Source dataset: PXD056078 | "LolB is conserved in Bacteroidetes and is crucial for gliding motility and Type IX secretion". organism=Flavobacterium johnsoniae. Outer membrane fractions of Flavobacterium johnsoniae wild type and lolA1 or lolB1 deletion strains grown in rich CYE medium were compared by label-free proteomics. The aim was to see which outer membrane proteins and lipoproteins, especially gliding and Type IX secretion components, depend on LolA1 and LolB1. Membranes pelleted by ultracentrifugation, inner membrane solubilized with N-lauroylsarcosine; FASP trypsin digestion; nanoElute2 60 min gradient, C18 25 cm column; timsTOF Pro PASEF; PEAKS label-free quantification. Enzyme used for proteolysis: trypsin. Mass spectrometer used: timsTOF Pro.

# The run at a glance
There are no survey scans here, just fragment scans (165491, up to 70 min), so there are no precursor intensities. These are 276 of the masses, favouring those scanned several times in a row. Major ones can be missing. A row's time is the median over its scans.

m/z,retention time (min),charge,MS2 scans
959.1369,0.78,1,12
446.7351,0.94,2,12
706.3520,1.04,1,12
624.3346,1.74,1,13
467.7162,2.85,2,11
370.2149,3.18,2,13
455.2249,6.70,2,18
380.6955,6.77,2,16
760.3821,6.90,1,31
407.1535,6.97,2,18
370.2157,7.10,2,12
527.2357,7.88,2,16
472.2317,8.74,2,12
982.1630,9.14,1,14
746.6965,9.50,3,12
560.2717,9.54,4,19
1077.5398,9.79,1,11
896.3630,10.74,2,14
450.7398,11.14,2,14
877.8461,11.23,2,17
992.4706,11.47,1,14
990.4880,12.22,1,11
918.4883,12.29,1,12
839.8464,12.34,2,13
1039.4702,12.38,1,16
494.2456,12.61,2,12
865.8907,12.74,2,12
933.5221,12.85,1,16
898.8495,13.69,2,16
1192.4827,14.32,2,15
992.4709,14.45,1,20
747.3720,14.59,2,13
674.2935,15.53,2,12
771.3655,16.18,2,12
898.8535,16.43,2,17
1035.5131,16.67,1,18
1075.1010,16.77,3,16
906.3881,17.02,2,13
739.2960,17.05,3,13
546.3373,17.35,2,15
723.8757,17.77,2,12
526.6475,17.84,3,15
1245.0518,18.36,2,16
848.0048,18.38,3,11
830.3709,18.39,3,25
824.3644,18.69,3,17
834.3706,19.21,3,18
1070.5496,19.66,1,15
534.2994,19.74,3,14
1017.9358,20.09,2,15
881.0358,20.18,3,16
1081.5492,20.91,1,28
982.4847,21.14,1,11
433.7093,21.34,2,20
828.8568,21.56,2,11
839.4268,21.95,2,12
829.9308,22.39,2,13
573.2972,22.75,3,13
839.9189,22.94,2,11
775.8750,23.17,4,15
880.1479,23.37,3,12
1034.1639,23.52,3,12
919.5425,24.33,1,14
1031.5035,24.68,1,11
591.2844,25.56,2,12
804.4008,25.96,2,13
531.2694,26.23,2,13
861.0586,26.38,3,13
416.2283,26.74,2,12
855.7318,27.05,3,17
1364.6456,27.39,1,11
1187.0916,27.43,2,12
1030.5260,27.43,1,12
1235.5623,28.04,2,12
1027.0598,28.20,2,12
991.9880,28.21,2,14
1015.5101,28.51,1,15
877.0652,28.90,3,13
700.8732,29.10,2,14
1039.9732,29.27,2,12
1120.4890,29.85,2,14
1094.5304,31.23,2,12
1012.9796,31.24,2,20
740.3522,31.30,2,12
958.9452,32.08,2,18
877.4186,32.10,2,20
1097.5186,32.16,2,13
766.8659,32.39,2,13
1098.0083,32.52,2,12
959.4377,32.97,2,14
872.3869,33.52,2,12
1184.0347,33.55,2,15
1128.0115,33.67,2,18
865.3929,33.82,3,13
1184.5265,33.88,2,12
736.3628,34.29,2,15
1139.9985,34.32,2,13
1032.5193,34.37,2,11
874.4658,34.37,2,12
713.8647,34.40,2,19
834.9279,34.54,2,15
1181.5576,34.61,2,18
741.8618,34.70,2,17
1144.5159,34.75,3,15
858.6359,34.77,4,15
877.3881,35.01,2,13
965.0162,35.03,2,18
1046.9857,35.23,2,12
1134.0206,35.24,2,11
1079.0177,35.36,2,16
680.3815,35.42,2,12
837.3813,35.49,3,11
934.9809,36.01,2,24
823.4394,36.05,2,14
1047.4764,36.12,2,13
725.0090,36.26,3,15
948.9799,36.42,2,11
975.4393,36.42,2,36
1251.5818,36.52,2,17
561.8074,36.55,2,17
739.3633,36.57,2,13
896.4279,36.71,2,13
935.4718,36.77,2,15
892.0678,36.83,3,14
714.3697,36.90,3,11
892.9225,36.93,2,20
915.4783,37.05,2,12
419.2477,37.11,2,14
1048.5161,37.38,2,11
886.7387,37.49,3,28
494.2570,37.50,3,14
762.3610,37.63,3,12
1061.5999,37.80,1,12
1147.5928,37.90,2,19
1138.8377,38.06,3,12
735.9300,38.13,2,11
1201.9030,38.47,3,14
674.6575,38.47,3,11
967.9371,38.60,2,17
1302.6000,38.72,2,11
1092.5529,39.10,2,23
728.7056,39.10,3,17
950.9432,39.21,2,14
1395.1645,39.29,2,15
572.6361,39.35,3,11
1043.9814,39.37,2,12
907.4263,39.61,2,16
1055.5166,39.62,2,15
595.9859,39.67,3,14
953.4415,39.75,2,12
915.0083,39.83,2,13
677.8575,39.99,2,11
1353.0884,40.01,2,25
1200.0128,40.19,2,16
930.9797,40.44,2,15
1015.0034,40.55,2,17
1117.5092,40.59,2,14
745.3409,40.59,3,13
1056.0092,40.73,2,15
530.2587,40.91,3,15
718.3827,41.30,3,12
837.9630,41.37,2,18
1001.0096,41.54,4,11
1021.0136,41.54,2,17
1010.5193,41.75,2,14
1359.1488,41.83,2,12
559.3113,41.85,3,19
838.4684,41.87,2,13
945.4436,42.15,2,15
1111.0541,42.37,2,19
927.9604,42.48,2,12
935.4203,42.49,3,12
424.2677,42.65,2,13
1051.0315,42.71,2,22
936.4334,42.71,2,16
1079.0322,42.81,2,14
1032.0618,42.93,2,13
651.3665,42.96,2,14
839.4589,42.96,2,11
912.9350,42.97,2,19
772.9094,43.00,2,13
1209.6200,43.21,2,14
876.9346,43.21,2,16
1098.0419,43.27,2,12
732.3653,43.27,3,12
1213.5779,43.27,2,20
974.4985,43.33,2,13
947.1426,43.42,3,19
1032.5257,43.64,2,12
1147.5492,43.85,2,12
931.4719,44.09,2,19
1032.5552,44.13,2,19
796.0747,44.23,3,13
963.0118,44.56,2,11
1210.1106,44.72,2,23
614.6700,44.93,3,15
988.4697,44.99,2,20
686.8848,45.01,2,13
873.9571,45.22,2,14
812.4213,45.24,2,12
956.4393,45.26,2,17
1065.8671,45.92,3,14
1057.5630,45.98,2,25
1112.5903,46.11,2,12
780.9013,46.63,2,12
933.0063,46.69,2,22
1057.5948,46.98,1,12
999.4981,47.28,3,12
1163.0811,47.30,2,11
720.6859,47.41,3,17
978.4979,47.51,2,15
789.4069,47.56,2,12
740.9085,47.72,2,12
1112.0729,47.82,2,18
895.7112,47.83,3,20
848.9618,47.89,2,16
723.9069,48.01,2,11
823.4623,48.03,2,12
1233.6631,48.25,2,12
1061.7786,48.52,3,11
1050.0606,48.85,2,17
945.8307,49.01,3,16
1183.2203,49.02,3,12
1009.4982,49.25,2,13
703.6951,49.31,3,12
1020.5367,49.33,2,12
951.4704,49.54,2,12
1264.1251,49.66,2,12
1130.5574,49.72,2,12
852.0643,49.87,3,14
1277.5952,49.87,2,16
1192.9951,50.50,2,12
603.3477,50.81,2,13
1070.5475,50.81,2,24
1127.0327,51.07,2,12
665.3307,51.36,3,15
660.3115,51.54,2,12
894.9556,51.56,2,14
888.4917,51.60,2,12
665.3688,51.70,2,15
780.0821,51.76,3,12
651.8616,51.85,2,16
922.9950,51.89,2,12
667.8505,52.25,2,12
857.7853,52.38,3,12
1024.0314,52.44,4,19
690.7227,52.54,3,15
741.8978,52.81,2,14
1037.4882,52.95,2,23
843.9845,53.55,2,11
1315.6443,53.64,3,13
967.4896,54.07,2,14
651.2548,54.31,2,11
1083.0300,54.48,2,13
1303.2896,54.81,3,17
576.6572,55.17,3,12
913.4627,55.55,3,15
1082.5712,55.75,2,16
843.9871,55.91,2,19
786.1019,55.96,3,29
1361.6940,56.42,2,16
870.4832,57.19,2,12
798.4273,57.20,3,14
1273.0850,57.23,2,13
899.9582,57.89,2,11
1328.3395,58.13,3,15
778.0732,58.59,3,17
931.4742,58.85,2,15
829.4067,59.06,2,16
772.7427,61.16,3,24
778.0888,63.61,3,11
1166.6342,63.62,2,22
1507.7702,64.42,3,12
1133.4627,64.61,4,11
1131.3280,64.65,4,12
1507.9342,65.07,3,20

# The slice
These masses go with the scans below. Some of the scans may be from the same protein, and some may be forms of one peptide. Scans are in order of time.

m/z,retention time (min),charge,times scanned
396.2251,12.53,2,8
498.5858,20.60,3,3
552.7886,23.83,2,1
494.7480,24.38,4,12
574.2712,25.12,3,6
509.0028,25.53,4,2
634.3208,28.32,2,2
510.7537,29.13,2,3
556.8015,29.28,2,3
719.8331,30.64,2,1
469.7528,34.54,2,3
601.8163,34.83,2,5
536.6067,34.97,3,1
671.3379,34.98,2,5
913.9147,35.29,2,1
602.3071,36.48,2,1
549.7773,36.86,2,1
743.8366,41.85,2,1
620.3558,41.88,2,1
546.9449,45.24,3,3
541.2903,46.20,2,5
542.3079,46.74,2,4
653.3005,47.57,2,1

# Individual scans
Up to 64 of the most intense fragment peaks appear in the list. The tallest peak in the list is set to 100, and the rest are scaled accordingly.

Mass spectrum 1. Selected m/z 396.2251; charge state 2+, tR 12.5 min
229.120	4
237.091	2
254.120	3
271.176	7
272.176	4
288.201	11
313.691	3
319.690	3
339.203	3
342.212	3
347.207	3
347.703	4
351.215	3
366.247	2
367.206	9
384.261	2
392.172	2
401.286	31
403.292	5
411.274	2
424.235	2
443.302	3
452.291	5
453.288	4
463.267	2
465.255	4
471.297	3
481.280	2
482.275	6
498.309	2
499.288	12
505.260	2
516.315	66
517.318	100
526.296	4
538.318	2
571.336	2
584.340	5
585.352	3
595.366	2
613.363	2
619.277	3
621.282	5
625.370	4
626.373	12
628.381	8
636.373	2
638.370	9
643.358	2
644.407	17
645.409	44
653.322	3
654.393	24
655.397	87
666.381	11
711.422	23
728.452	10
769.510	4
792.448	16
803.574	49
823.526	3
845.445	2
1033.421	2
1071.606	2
Peak labels: 288.201 [y(2)], 401.286 [y(3)], 516.315 [y(4)], 271.176 [y(2)-NH3], 384.261 [y(3)-NH3], 498.309 [y(4)-H2O], 499.288 [y(4)-NH3]
Call: AFGDIIR [tentative]; or AFGIDIR [doubtful]
The order of two neighbouring residues is in doubt.

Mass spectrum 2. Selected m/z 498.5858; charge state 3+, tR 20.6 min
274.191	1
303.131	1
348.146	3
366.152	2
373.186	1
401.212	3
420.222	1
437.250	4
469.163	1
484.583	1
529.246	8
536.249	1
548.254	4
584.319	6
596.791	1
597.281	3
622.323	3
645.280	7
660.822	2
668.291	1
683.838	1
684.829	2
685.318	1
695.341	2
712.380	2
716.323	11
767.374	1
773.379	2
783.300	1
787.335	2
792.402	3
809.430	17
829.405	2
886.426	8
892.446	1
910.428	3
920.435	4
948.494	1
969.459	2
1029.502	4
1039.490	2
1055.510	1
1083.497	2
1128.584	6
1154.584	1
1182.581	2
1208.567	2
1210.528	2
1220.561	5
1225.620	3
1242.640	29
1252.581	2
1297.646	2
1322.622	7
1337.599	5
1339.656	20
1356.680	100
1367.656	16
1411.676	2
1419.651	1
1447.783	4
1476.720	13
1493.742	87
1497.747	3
Peak labels: 274.191 [y(2)], 437.250 [y(3)], 584.319 [y(4)], 712.380 [y(5)], 809.430 [y(6)], 1128.584 [y(8)], 1242.640 [y(9)], 1356.680 [y(10)], 366.152 [b(3)], 685.318 [b(5)], 910.428 [b(7)], 529.246 [b(8)++], 1220.561 [b(9)], 420.222 [y(3)-NH3], 792.402 [y(6)-NH3], 1225.620 [y(9)-NH3], 1339.656 [y(10)-NH3], 348.146 [b(3)-H2O], 668.291 [b(5)-NH3], 1039.490 [b(8)-H2O], 1493.742 [p], 373.186 [internal PQF], 536.249 [internal PQFY], 548.254 [internal NNYR]
Call: HNNYRPQFYVR [confident]
Source protein: Elongation factor Tu (tuf, A5FIJ9)

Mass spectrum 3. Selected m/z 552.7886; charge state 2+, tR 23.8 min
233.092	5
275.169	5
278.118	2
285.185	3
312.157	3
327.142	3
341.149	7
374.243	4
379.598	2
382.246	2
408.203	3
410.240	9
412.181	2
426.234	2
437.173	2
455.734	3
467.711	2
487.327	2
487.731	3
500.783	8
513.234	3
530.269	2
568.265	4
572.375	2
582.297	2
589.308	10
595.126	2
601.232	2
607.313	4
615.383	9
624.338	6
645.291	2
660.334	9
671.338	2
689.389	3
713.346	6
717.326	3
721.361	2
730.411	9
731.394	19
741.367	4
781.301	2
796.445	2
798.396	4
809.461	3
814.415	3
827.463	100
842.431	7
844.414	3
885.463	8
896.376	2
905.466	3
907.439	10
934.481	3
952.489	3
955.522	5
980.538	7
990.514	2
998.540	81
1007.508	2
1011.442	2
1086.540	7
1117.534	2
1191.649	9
Peak labels: 275.169 [y(3)], 374.243 [y(4)], 487.327 [y(5)], 615.383 [y(6)], 730.411 [y(7)], 827.463 [y(8)], 278.118 [b(2)], 809.461 [y(8)-H2O], 601.232 [b(5)-NH3], 341.149 [internal PDQ], 624.338 [internal PDQIVA]
Call: YNPDQIVAGK [confident]
Source protein: Xylose isomerase (xylA, A5FID3)

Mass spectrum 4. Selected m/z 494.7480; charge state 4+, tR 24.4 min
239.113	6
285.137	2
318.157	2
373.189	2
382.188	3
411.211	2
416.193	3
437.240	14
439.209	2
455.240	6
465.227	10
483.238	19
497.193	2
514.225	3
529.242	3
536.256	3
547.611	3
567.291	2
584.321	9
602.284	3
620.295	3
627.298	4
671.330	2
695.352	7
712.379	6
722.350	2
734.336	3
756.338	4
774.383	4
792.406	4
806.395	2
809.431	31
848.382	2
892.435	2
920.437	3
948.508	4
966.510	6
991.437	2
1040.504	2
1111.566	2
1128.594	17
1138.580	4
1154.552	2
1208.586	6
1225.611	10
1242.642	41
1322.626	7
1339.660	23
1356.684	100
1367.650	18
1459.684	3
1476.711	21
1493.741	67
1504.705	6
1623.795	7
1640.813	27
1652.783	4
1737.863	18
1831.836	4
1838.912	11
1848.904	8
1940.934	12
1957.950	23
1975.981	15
Compared with scan 2, the neutral mass is about 482.23 Da heavier. The peaks in common include scan 2's y(4), y(5), y(6), y(8), y(9) and y(10). Shifted by that mass: scan 2's b(3) to 848.382 (b(7) here).
Peak labels: 584.321 [y(4)], 712.379 [y(5)], 809.431 [y(6)], 1128.594 [y(8)], 1242.642 [y(9)], 1356.684 [y(10)], 1493.741 [y(11)], 1640.813 [y(12)], 547.611 [y(12)+++], 1737.863 [y(13)], 1838.912 [y(14)], 239.113 [b(2)], 483.238 [b(4)], 620.295 [b(5)], 734.336 [b(6)], 848.382 [b(7)], 567.291 [y(4)-NH3], 695.352 [y(5)-NH3], 792.406 [y(6)-NH3], 948.508 [y(7)-NH3], 1111.566 [y(8)-NH3], 1225.611 [y(9)-NH3], 1339.660 [y(10)-NH3], 1476.711 [y(11)-NH3], 1623.795 [y(12)-NH3], 318.157 [b(3)-H2O], 465.227 [b(4)-H2O], 602.284 [b(5)-H2O], 892.435 [b(14)-H2O++], 455.240 [a(4)], 1975.981 [p], 285.137 [internal FH], 373.189 [internal PQF], 382.188 [internal PFH]
Call: HTPFHNNYRPQFYVR [confident]
Source protein: Elongation factor Tu (tuf, A5FIJ9)

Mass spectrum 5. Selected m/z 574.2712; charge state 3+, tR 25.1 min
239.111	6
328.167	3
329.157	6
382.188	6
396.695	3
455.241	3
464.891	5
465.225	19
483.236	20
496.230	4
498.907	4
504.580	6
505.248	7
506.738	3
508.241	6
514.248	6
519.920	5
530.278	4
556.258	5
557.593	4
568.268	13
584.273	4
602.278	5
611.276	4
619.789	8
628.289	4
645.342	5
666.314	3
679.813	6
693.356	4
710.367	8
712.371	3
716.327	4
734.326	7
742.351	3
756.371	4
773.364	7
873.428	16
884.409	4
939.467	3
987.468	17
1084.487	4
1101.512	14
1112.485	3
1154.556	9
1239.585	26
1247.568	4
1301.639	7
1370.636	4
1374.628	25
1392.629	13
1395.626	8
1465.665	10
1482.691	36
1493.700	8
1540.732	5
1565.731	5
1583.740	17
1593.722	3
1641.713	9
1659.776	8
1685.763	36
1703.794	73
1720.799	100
Relative to scan 4, the neutral mass is about 255.17 Da lighter. The peaks in common include scan 4's b(2), b(4) and b(6). Moved by the same mass: scan 4's y(8) to 873.428 (y(6) here), y(9) to 987.468 (y(7) here), y(10) to 1101.512 (y(8) here), y(13) to 1482.691 (y(11) here), y(14) to 1583.740 (y(12) here).
Peak labels: 710.367 [y(5)], 873.428 [y(6)], 987.468 [y(7)], 1101.512 [y(8)], 619.789 [y(9)++], 1482.691 [y(11)], 1583.740 [y(12)], 239.111 [b(2)], 483.236 [b(4)], 734.326 [b(6)], 584.273 [b(9)++], 1084.487 [y(8)-NH3], 611.276 [y(9)-NH3++], 1465.665 [y(11)-NH3], 1565.731 [y(12)-H2O], 465.225 [b(4)-H2O], 602.278 [b(5)-H2O], 716.327 [b(6)-H2O], 1247.568 [b(10)-NH3], 1374.628 [b(11)-H2O], 455.241 [a(4)], 568.268 [p-H2O+++], 1720.799 [p], 382.188 [internal PFH], 496.230 [internal PFHN]
Call: HTPFHNNYRPQFY [confident]
Source protein: Elongation factor Tu (tuf, A5FIJ9)

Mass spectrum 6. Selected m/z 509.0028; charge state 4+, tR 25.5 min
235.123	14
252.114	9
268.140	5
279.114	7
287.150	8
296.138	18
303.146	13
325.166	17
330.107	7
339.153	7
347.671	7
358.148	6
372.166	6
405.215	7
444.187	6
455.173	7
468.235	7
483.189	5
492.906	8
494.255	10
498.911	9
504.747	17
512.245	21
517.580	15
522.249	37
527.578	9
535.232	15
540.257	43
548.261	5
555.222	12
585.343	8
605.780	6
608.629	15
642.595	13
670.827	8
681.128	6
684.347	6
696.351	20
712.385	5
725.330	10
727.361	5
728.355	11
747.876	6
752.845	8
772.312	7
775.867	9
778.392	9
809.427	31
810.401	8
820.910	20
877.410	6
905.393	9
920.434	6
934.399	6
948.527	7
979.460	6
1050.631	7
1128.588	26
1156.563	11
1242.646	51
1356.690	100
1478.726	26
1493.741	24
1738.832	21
Peak labels: 712.385 [y(5)], 809.427 [y(6)], 405.215 [y(6)++], 1128.588 [y(8)], 1242.646 [y(9)], 1356.690 [y(10)], 1493.741 [y(11)], 820.910 [y(12)++], 296.138 [b(2)], 540.257 [b(4)], 905.393 [b(7)], 725.330 [b(11)++], 522.249 [b(4)-H2O], 268.140 [a(2)], 877.410 [a(7)], 504.747 [p-NH3++++], 548.261 [internal NNYR]
Call: H[Carbamidomethyl]TPFHNNYRPQFYVR [tentative]; or [Carbamidomethyl]-HTPFHNNYRPQFYVR [doubtful]
These differ only in where the modification sits.
Source protein: Elongation factor Tu (tuf, A5FIJ9), if the peptide is right

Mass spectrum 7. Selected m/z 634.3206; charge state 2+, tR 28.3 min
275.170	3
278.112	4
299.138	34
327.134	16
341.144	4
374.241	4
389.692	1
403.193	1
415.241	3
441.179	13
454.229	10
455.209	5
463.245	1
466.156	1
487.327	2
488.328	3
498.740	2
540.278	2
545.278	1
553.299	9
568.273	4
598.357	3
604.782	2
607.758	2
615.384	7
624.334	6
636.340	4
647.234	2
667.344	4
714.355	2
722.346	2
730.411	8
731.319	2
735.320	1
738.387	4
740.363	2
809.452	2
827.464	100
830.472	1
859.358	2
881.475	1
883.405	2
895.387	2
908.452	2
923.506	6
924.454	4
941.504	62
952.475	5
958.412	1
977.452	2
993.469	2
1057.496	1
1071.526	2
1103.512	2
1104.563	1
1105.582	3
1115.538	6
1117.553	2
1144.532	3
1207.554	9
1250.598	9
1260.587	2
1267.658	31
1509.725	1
Relative to scan 3, the neutral mass is about 163.06 Da heavier. The peaks in common include that scan's y(3), y(4), y(5), y(6), y(7) and y(8). Shifted by that mass: that scan's b(2) to 441.179 (b(3) here).
Peak labels: 275.170 [y(3)], 374.241 [y(4)], 487.327 [y(5)], 615.384 [y(6)], 730.411 [y(7)], 827.464 [y(8)], 941.504 [y(9)], 1104.563 [y(10)], 327.134 [b(2)], 441.179 [b(3)], 993.469 [b(8)], 598.357 [y(6)-NH3], 809.452 [y(8)-H2O], 923.506 [y(9)-H2O], 1103.512 [b(10)-H2O], 299.138 [a(2)], 278.112 [internal YN], 341.144 [internal PDQ], 454.229 [internal PDQI], 553.299 [internal PDQIV], 624.334 [internal PDQIVA]
Call: YYNPDQIVAGK [confident]
Source protein: Xylose isomerase (xylA, A5FID3)

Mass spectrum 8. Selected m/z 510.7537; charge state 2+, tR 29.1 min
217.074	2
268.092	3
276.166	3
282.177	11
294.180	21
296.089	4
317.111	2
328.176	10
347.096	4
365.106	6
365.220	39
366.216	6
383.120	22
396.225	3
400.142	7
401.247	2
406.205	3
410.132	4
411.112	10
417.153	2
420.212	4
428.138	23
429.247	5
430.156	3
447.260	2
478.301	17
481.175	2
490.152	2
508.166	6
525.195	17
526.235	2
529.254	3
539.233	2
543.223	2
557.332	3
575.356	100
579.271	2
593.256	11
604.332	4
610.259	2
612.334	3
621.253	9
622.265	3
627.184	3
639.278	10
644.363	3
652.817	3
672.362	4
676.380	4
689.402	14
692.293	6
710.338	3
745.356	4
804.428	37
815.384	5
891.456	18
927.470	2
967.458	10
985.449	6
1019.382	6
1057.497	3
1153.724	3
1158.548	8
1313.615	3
Peak labels: 294.180 [y(2)], 365.220 [y(3)], 478.301 [y(4)], 575.356 [y(5)], 689.402 [y(6)], 804.428 [y(7)], 891.456 [y(8)], 672.362 [y(6)-NH3], 428.138 [b(4)-H2O], 525.195 [b(5)-H2O], 317.111 [internal SDN], 396.225 [internal NPLA], 429.247 [internal PLAF]
Call: ESDNPLAFK [confident]
Source protein: Xylose isomerase (xylA, A5FID3)

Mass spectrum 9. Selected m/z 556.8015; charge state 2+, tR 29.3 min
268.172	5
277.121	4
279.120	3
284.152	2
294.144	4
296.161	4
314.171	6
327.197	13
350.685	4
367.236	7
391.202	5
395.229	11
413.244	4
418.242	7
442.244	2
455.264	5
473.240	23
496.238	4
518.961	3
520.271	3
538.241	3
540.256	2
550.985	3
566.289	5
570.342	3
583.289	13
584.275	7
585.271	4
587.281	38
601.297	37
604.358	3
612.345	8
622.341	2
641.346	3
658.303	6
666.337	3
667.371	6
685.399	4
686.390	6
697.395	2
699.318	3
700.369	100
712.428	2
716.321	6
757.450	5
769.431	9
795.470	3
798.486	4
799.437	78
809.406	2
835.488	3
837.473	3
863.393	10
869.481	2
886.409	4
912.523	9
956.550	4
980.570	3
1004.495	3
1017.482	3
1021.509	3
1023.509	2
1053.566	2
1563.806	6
Peak labels: 473.240 [y(3)], 601.297 [y(4)], 700.369 [y(5)], 350.685 [y(5)++], 799.437 [y(6)], 912.523 [y(7)], 314.171 [b(3)], 413.244 [b(4)], 583.289 [y(4)-H2O], 584.275 [y(4)-NH3], 296.161 [b(3)-H2O], 395.229 [b(4)-H2O]
Call: EAIVVQYYK [confident]
Source protein: Substrate import-associated zinc metallohydrolase lipoprotein (SAMN05444388_11093, A0A1M5SS23)

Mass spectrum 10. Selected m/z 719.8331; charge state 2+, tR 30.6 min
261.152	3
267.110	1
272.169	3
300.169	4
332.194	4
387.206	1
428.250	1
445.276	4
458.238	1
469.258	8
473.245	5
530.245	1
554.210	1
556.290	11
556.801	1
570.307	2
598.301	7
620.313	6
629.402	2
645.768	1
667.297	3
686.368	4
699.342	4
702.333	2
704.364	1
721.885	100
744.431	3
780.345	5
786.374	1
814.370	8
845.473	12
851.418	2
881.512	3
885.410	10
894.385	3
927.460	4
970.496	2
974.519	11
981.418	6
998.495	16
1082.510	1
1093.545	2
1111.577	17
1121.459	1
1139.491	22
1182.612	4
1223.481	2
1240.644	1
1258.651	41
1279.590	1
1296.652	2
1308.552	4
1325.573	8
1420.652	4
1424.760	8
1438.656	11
Peak labels: 272.169 [y(2)], 473.245 [y(4)], 620.313 [y(5)], 780.345 [y(6)], 894.385 [y(7)], 981.418 [y(8)], 1139.491 [y(10)], 1325.573 [y(11)], 300.169 [b(2)], 458.238 [b(4)], 1438.656 [p]
Call: LWGTSNC[Carbamidomethyl]FSNPR [confident]
Source protein: Xylose isomerase (xylA, A5FID3)

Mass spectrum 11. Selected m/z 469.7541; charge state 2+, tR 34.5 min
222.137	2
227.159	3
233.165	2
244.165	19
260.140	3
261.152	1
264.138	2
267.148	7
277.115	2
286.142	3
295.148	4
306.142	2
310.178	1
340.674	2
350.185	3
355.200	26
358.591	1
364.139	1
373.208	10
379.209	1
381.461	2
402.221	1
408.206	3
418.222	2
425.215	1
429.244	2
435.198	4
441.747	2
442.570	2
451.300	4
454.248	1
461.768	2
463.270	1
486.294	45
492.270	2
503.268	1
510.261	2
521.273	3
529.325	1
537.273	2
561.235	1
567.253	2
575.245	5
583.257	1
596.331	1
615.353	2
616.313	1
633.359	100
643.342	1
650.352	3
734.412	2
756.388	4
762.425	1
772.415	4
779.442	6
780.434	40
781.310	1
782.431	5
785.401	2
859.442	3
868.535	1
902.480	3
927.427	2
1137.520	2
Peak labels: 244.165 [y(2)], 373.208 [y(3)], 486.294 [y(4)], 633.359 [y(5)], 780.434 [y(6)], 306.142 [b(3)], 355.200 [y(3)-H2O], 615.353 [y(5)-H2O], 762.425 [y(6)-H2O], 435.198 [b(4)-H2O], 537.273 [internal FFIE]
Call: GTFFIEPK [confident]
Source protein: Xylose isomerase (xylA, A5FID3)

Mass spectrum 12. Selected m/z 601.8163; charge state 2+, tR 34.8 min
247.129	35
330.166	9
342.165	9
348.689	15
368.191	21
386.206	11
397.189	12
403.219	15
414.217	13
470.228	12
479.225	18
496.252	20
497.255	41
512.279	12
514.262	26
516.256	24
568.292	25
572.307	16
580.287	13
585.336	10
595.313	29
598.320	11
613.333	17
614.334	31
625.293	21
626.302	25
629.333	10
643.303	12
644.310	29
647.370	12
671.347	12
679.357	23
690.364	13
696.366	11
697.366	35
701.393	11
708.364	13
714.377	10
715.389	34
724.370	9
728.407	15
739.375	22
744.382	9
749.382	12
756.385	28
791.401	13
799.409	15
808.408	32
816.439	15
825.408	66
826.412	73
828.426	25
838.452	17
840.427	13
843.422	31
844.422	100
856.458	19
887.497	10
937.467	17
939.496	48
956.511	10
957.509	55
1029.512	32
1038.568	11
Peak labels: 247.129 [y(2)], 386.206 [b(5)], 514.262 [b(6)], 613.333 [b(7)], 714.377 [b(8)], 843.422 [b(9)], 956.511 [b(10)], 799.409 [y(7)-H2O], 368.191 [b(5)-H2O], 496.252 [b(6)-H2O], 595.313 [b(7)-H2O], 696.366 [b(8)-H2O], 825.408 [b(9)-H2O], 939.496 [b(10)-NH3], 585.336 [a(7)], 330.166 [internal VTE]
Call: TVGAGQVTEIVE [confident]
Source protein: Elongation factor Tu (tuf, A5FIJ9)

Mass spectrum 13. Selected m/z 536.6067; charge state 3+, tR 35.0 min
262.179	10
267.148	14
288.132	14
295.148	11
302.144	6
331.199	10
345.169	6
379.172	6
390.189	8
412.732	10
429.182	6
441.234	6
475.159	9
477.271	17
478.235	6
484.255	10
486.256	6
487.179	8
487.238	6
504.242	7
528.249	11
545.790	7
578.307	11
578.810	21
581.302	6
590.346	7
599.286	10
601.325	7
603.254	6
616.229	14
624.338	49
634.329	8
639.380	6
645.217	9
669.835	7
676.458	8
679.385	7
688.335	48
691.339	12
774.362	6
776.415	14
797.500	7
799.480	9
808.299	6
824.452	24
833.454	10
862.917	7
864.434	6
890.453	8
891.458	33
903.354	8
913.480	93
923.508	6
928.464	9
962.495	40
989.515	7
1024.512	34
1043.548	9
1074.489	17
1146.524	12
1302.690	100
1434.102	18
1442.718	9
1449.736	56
Against scan 11, this peptide measures about 669.30 Da heavier. Shifted by that mass: scan 11's y(2) to 913.480 (y(8) here), y(5) to 1302.690 (y(11) here), y(6) to 1449.736 (y(12) here).
Peak labels: 331.199 [y(3)], 688.335 [y(6)], 913.480 [y(8)], 578.307 [y(10)++], 1302.690 [y(11)], 1449.736 [y(12)], 1024.512 [y(9)-H2O], 288.132 [b(3)-H2O]
Call: GTFFIEPKPMEPSK [fairly confident]
Source protein: Xylose isomerase (xylA, A5FID3)

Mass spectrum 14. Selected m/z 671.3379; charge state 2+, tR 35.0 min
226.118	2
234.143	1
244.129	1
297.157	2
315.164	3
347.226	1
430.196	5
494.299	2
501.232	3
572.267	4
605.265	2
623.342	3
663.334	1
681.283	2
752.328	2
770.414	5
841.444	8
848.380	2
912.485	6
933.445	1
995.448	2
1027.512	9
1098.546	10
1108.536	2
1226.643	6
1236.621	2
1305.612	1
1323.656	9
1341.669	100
Peak labels: 234.143 [y(2)], 347.226 [y(3)], 494.299 [y(4)], 623.342 [y(5)], 770.414 [y(6)], 841.444 [y(7)], 912.485 [y(8)], 1027.512 [y(9)], 1098.546 [y(10)], 1226.643 [y(11)], 244.129 [b(2)], 315.164 [b(3)], 430.196 [b(4)], 501.232 [b(5)], 572.267 [b(6)], 848.380 [b(8)], 995.448 [b(9)], 1108.536 [b(10)], 226.118 [b(2)-H2O], 297.157 [b(3)-H2O], 1341.669 [p]
Call: DKADAAFEFISK [confident]
Source protein: Xylose isomerase (xylA, A5FID3)

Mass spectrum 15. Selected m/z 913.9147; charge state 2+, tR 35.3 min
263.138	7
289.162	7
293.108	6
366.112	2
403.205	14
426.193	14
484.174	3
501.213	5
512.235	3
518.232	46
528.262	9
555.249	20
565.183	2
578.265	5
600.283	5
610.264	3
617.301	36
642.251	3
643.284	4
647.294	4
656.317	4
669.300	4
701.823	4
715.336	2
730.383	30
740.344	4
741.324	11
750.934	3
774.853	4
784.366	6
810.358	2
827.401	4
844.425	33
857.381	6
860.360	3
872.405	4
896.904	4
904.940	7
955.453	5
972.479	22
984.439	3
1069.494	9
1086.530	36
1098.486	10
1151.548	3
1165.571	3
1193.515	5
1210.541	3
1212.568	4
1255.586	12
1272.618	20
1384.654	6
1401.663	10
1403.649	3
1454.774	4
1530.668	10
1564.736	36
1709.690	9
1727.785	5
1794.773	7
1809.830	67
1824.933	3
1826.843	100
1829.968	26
Peak labels: 289.162 [y(2)], 403.205 [y(3)], 518.232 [y(4)], 617.301 [y(5)], 730.383 [y(6)], 844.425 [y(7)], 972.479 [y(8)], 1086.530 [y(9)], 1272.618 [y(10)], 1401.663 [y(11)], 1564.736 [y(12)], 1727.785 [y(13)], 263.138 [b(2)], 555.249 [b(4)], 741.324 [b(5)], 1210.541 [b(9)], 501.213 [y(4)-NH3], 600.283 [y(5)-NH3], 827.401 [y(7)-NH3], 955.453 [y(8)-NH3], 1069.494 [y(9)-NH3], 1255.586 [y(10)-NH3], 1193.515 [b(9)-NH3], 1826.843 [p]
Call: VYYEWNQNLVDNNR [fairly confident]
Source protein: Substrate import-associated zinc metallohydrolase lipoprotein (SAMN05444388_11093, A0A1M5SS23)

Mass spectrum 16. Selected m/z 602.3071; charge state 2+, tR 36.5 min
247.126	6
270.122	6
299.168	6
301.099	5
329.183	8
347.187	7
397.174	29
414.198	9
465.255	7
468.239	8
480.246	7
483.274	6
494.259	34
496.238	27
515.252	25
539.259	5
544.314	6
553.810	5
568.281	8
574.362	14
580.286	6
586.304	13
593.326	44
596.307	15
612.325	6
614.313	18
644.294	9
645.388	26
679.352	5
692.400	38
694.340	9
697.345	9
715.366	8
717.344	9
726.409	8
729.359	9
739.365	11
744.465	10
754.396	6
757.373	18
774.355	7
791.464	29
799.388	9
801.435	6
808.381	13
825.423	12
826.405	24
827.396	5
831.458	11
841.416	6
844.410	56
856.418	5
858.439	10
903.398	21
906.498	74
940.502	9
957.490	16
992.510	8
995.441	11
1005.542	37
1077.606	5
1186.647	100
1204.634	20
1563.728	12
Against scan 12, the neutral mass is about 0.98 Da heavier. The peaks in common include scan 12's y(2). Moved by the same mass: that scan's b(6) to 515.252, b(7) to 614.313, b(8) to 715.366, b(9) to 844.410, b(10) to 957.490.
Peak labels: 247.126 [y(2)], 329.183 [b(4)], 515.252 [b(6)], 614.313 [b(7)], 715.366 [b(8)], 844.410 [b(9)], 957.490 [b(10)], 596.307 [b(7)-H2O], 697.345 [b(8)-H2O], 826.405 [b(9)-H2O]
Call: TVGAGQ[Deamidated]VTEIVE [fairly confident]
Source protein: Elongation factor Tu (tuf, A5FIJ9)

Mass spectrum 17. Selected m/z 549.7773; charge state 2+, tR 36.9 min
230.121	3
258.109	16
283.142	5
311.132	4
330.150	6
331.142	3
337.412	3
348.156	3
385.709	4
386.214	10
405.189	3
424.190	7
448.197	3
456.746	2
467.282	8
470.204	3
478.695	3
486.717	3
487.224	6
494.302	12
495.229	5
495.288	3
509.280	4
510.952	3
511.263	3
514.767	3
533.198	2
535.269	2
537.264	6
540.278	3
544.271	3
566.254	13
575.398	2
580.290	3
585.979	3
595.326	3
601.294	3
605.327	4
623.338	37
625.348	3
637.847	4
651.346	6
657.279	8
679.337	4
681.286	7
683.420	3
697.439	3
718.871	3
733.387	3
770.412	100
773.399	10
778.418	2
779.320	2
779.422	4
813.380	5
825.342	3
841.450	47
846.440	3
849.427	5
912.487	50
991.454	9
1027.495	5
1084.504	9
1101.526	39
Against scan 14, this peptide measures about 243.12 Da lighter. The peaks in common include that scan's y(4), y(5), y(6), y(7) and y(8). Moved by the same mass: that scan's b(5) to 258.109 (b(3) here).
Peak labels: 494.302 [y(4)], 623.338 [y(5)], 770.412 [y(6)], 385.709 [y(6)++], 841.450 [y(7)], 912.487 [y(8)], 456.746 [y(8)++], 258.109 [b(3)], 605.327 [y(5)-H2O], 311.132 [b(4)-H2O], 348.156 [internal AFE], 424.190 [internal FEF], 495.229 [internal AFEF]
Call: ADAAFEFISK [confident]
Source protein: Xylose isomerase (xylA, A5FID3)

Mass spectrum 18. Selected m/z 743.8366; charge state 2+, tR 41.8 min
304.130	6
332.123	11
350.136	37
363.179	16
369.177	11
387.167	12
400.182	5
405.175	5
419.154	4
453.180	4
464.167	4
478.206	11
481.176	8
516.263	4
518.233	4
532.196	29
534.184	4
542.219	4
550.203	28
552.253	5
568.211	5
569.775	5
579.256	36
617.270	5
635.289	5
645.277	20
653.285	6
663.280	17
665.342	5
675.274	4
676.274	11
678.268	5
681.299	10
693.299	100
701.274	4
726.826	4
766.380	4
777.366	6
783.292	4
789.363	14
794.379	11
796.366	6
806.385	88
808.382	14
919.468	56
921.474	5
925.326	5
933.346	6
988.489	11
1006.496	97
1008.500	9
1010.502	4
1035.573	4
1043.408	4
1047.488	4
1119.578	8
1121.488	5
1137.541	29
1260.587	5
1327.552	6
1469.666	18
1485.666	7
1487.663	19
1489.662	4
Peak labels: 363.179 [y(3)], 478.206 [y(4)], 579.256 [y(5)], 693.299 [y(6)], 806.385 [y(7)], 919.468 [y(8)], 1006.496 [y(9)], 1137.541 [y(10)], 350.136 [b(3)], 481.176 [b(4)], 568.211 [b(5)], 681.299 [b(6)], 794.379 [b(7)], 676.274 [y(6)-NH3], 789.363 [y(7)-NH3], 988.489 [y(9)-H2O], 332.123 [b(3)-H2O], 550.203 [b(5)-H2O], 663.280 [b(6)-H2O], 453.180 [a(4)], 766.380 [a(7)]
Call: EGYMSLLNTDMGR [confident]
Source protein: Xylose isomerase (xylA, A5FID3)

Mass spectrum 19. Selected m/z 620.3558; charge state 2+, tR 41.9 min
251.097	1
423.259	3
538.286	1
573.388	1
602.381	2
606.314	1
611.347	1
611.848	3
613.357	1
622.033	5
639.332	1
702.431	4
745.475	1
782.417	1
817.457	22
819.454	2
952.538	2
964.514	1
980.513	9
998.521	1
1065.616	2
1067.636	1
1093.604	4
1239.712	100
Peak labels: 423.259 [y(3)], 538.286 [y(4)], 639.332 [y(5)], 702.431 [b(6)], 817.457 [b(7)], 980.513 [b(8)], 1093.604 [b(9)], 611.347 [p-H2O++], 611.848 [p-NH3++], 1239.712 [p]
Call: RLAFITDYLK [confident]
Source protein: Xylose isomerase (xylA, A5FID3)

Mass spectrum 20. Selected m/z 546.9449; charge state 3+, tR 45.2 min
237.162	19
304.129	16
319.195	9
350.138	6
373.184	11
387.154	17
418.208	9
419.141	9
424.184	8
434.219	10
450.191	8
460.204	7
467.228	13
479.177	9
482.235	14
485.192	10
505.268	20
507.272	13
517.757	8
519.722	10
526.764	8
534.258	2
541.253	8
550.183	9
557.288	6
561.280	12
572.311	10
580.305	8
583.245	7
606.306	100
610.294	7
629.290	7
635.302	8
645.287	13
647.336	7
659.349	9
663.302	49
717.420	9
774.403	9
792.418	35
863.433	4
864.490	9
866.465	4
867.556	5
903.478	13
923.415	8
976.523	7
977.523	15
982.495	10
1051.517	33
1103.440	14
Peak labels: 319.195 [y(3)], 505.268 [y(5)], 606.306 [y(6)], 792.418 [y(8)], 863.433 [y(9)], 976.523 [y(10)], 479.177 [b(4)], 663.302 [b(6)], 774.403 [y(8)-H2O], 572.311 [y(12)-NH3++], 645.287 [b(6)-H2O], 635.302 [a(6)]
Call: AEYDAILASVTDATAK [fairly confident]
Source protein: Substrate import-associated zinc metallohydrolase lipoprotein (SAMN05444388_11093, A0A1M5SS23)

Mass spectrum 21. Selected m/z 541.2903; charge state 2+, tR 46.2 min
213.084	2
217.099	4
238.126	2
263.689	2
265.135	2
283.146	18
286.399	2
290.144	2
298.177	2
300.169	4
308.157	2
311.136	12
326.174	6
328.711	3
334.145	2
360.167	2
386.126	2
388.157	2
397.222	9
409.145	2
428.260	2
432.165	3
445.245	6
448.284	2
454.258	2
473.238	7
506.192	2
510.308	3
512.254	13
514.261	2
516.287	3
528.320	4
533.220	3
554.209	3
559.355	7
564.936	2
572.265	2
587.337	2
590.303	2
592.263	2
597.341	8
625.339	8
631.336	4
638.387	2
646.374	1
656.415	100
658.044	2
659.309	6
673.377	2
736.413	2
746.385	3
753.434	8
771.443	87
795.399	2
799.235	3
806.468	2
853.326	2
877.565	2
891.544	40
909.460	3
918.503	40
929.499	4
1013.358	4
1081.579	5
Peak labels: nothing assigned
Call: no reliable match

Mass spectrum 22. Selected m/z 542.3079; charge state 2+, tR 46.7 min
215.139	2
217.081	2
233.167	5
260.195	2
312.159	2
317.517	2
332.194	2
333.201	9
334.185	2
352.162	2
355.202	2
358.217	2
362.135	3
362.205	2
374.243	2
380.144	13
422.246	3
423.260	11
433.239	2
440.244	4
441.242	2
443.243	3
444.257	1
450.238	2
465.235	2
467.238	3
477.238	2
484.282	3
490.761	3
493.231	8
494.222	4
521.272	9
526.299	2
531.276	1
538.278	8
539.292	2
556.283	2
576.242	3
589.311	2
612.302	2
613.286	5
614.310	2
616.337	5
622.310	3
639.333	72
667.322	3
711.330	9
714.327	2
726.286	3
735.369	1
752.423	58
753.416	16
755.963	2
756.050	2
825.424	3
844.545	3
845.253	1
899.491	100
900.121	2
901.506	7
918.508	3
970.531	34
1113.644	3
Relative to scan 19, this peptide measures about 156.10 Da lighter. Shared peaks include scan 19's y(3), y(4) and y(5).
Peak labels: 260.195 [y(2)], 423.260 [y(3)], 538.278 [y(4)], 639.333 [y(5)], 752.423 [y(6)], 899.491 [y(7)], 970.531 [y(8)], 332.194 [b(3)], 622.310 [y(5)-NH3], 441.242 [y(7)-H2O++], 215.139 [internal IT], 217.081 [internal TD], 362.135 [internal TDY-H2O], 362.205 [internal FIT], 380.144 [internal TDY], 493.231 [internal ITDY]
Call: LAFITDYLK [confident]
Source protein: Xylose isomerase (xylA, A5FID3)

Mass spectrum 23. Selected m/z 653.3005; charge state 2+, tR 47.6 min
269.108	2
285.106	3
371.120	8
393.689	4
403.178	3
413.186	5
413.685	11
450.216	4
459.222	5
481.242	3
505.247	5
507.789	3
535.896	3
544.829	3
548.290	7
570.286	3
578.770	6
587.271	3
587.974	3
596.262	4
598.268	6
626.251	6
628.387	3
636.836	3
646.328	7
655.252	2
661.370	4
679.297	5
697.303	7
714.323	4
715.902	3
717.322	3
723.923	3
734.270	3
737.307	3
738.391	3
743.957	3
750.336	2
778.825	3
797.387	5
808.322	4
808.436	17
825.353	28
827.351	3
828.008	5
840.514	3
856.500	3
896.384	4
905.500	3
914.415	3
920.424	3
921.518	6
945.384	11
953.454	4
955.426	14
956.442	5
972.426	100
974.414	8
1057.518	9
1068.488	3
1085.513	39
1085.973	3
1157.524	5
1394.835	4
Peak labels: 481.242 [y(4)], 626.251 [b(5)], 697.303 [b(6)], 825.353 [b(7)], 413.186 [b(7)++], 972.426 [b(8)], 1085.513 [b(9)], 578.770 [b(10)++], 679.297 [b(6)-H2O], 808.322 [b(7)-NH3], 1068.488 [b(9)-NH3], 598.268 [a(5)], 1057.518 [a(9)], 269.108 [internal HM]
Call: ELDHMAQFLAM [fairly confident]
Source protein: Xylose isomerase (xylA, A5FID3)

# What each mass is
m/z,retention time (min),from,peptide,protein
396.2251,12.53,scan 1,AFGDIIR (only a guess),-
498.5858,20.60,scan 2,HNNYRPQFYVR,tuf
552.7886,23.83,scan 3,YNPDQIVAGK,xylA
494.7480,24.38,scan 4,HTPFHNNYRPQFYVR,tuf
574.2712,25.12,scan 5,HTPFHNNYRPQFY,tuf
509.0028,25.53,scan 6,H[Carbamidomethyl]TPFHNNYRPQFYVR (only a guess),"tuf, if the peptide is right"
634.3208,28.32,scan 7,YYNPDQIVAGK,xylA
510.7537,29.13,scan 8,ESDNPLAFK,xylA
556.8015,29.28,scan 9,EAIVVQYYK,Substrate import-associated zinc metallohydrolase lipoprotein (A0A1M5SS23)
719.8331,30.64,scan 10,LWGTSNC[Carbamidomethyl]FSNPR,xylA
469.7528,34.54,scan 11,GTFFIEPK,xylA
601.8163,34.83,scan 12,TVGAGQVTEIVE,tuf
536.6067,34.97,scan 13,GTFFIEPKPMEPSK,xylA
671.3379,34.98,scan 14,DKADAAFEFISK,xylA
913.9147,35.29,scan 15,VYYEWNQNLVDNNR,Substrate import-associated zinc metallohydrolase lipoprotein (A0A1M5SS23)
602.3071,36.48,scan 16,TVGAGQ[Deamidated]VTEIVE,tuf
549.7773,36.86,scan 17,ADAAFEFISK,xylA
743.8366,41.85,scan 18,EGYMSLLNTDMGR,xylA
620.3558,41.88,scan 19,RLAFITDYLK,xylA
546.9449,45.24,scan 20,AEYDAILASVTDATAK,Substrate import-associated zinc metallohydrolase lipoprotein (A0A1M5SS23)
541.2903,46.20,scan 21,unassigned,-
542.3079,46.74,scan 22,LAFITDYLK,xylA
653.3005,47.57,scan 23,ELDHMAQFLAM,xylA

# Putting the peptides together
- Scans 2, 4, 5, 12 and 16: 4 peptides of Elongation factor Tu (tuf, A5FIJ9). These scans cover residues 321-335 and 384-395 of its 395 residues. Scan 6 may belong here too.
- Scans 3, 7, 8, 10, 11, 13, 14, 17, 18, 19, 22 and 23: 12 peptides of Xylose isomerase (xylA, A5FID3). These scans cover residues 22-41, 86-97, 123-132, 143-154, 197-220 and 232-245 of its 441 residues.
- Scans 9, 15 and 20: 3 peptides of Substrate import-associated zinc metallohydrolase lipoprotein (SAMN05444388_11093, A0A1M5SS23). These scans cover residues 61-74, 234-249 and 256-264 of its 288 residues.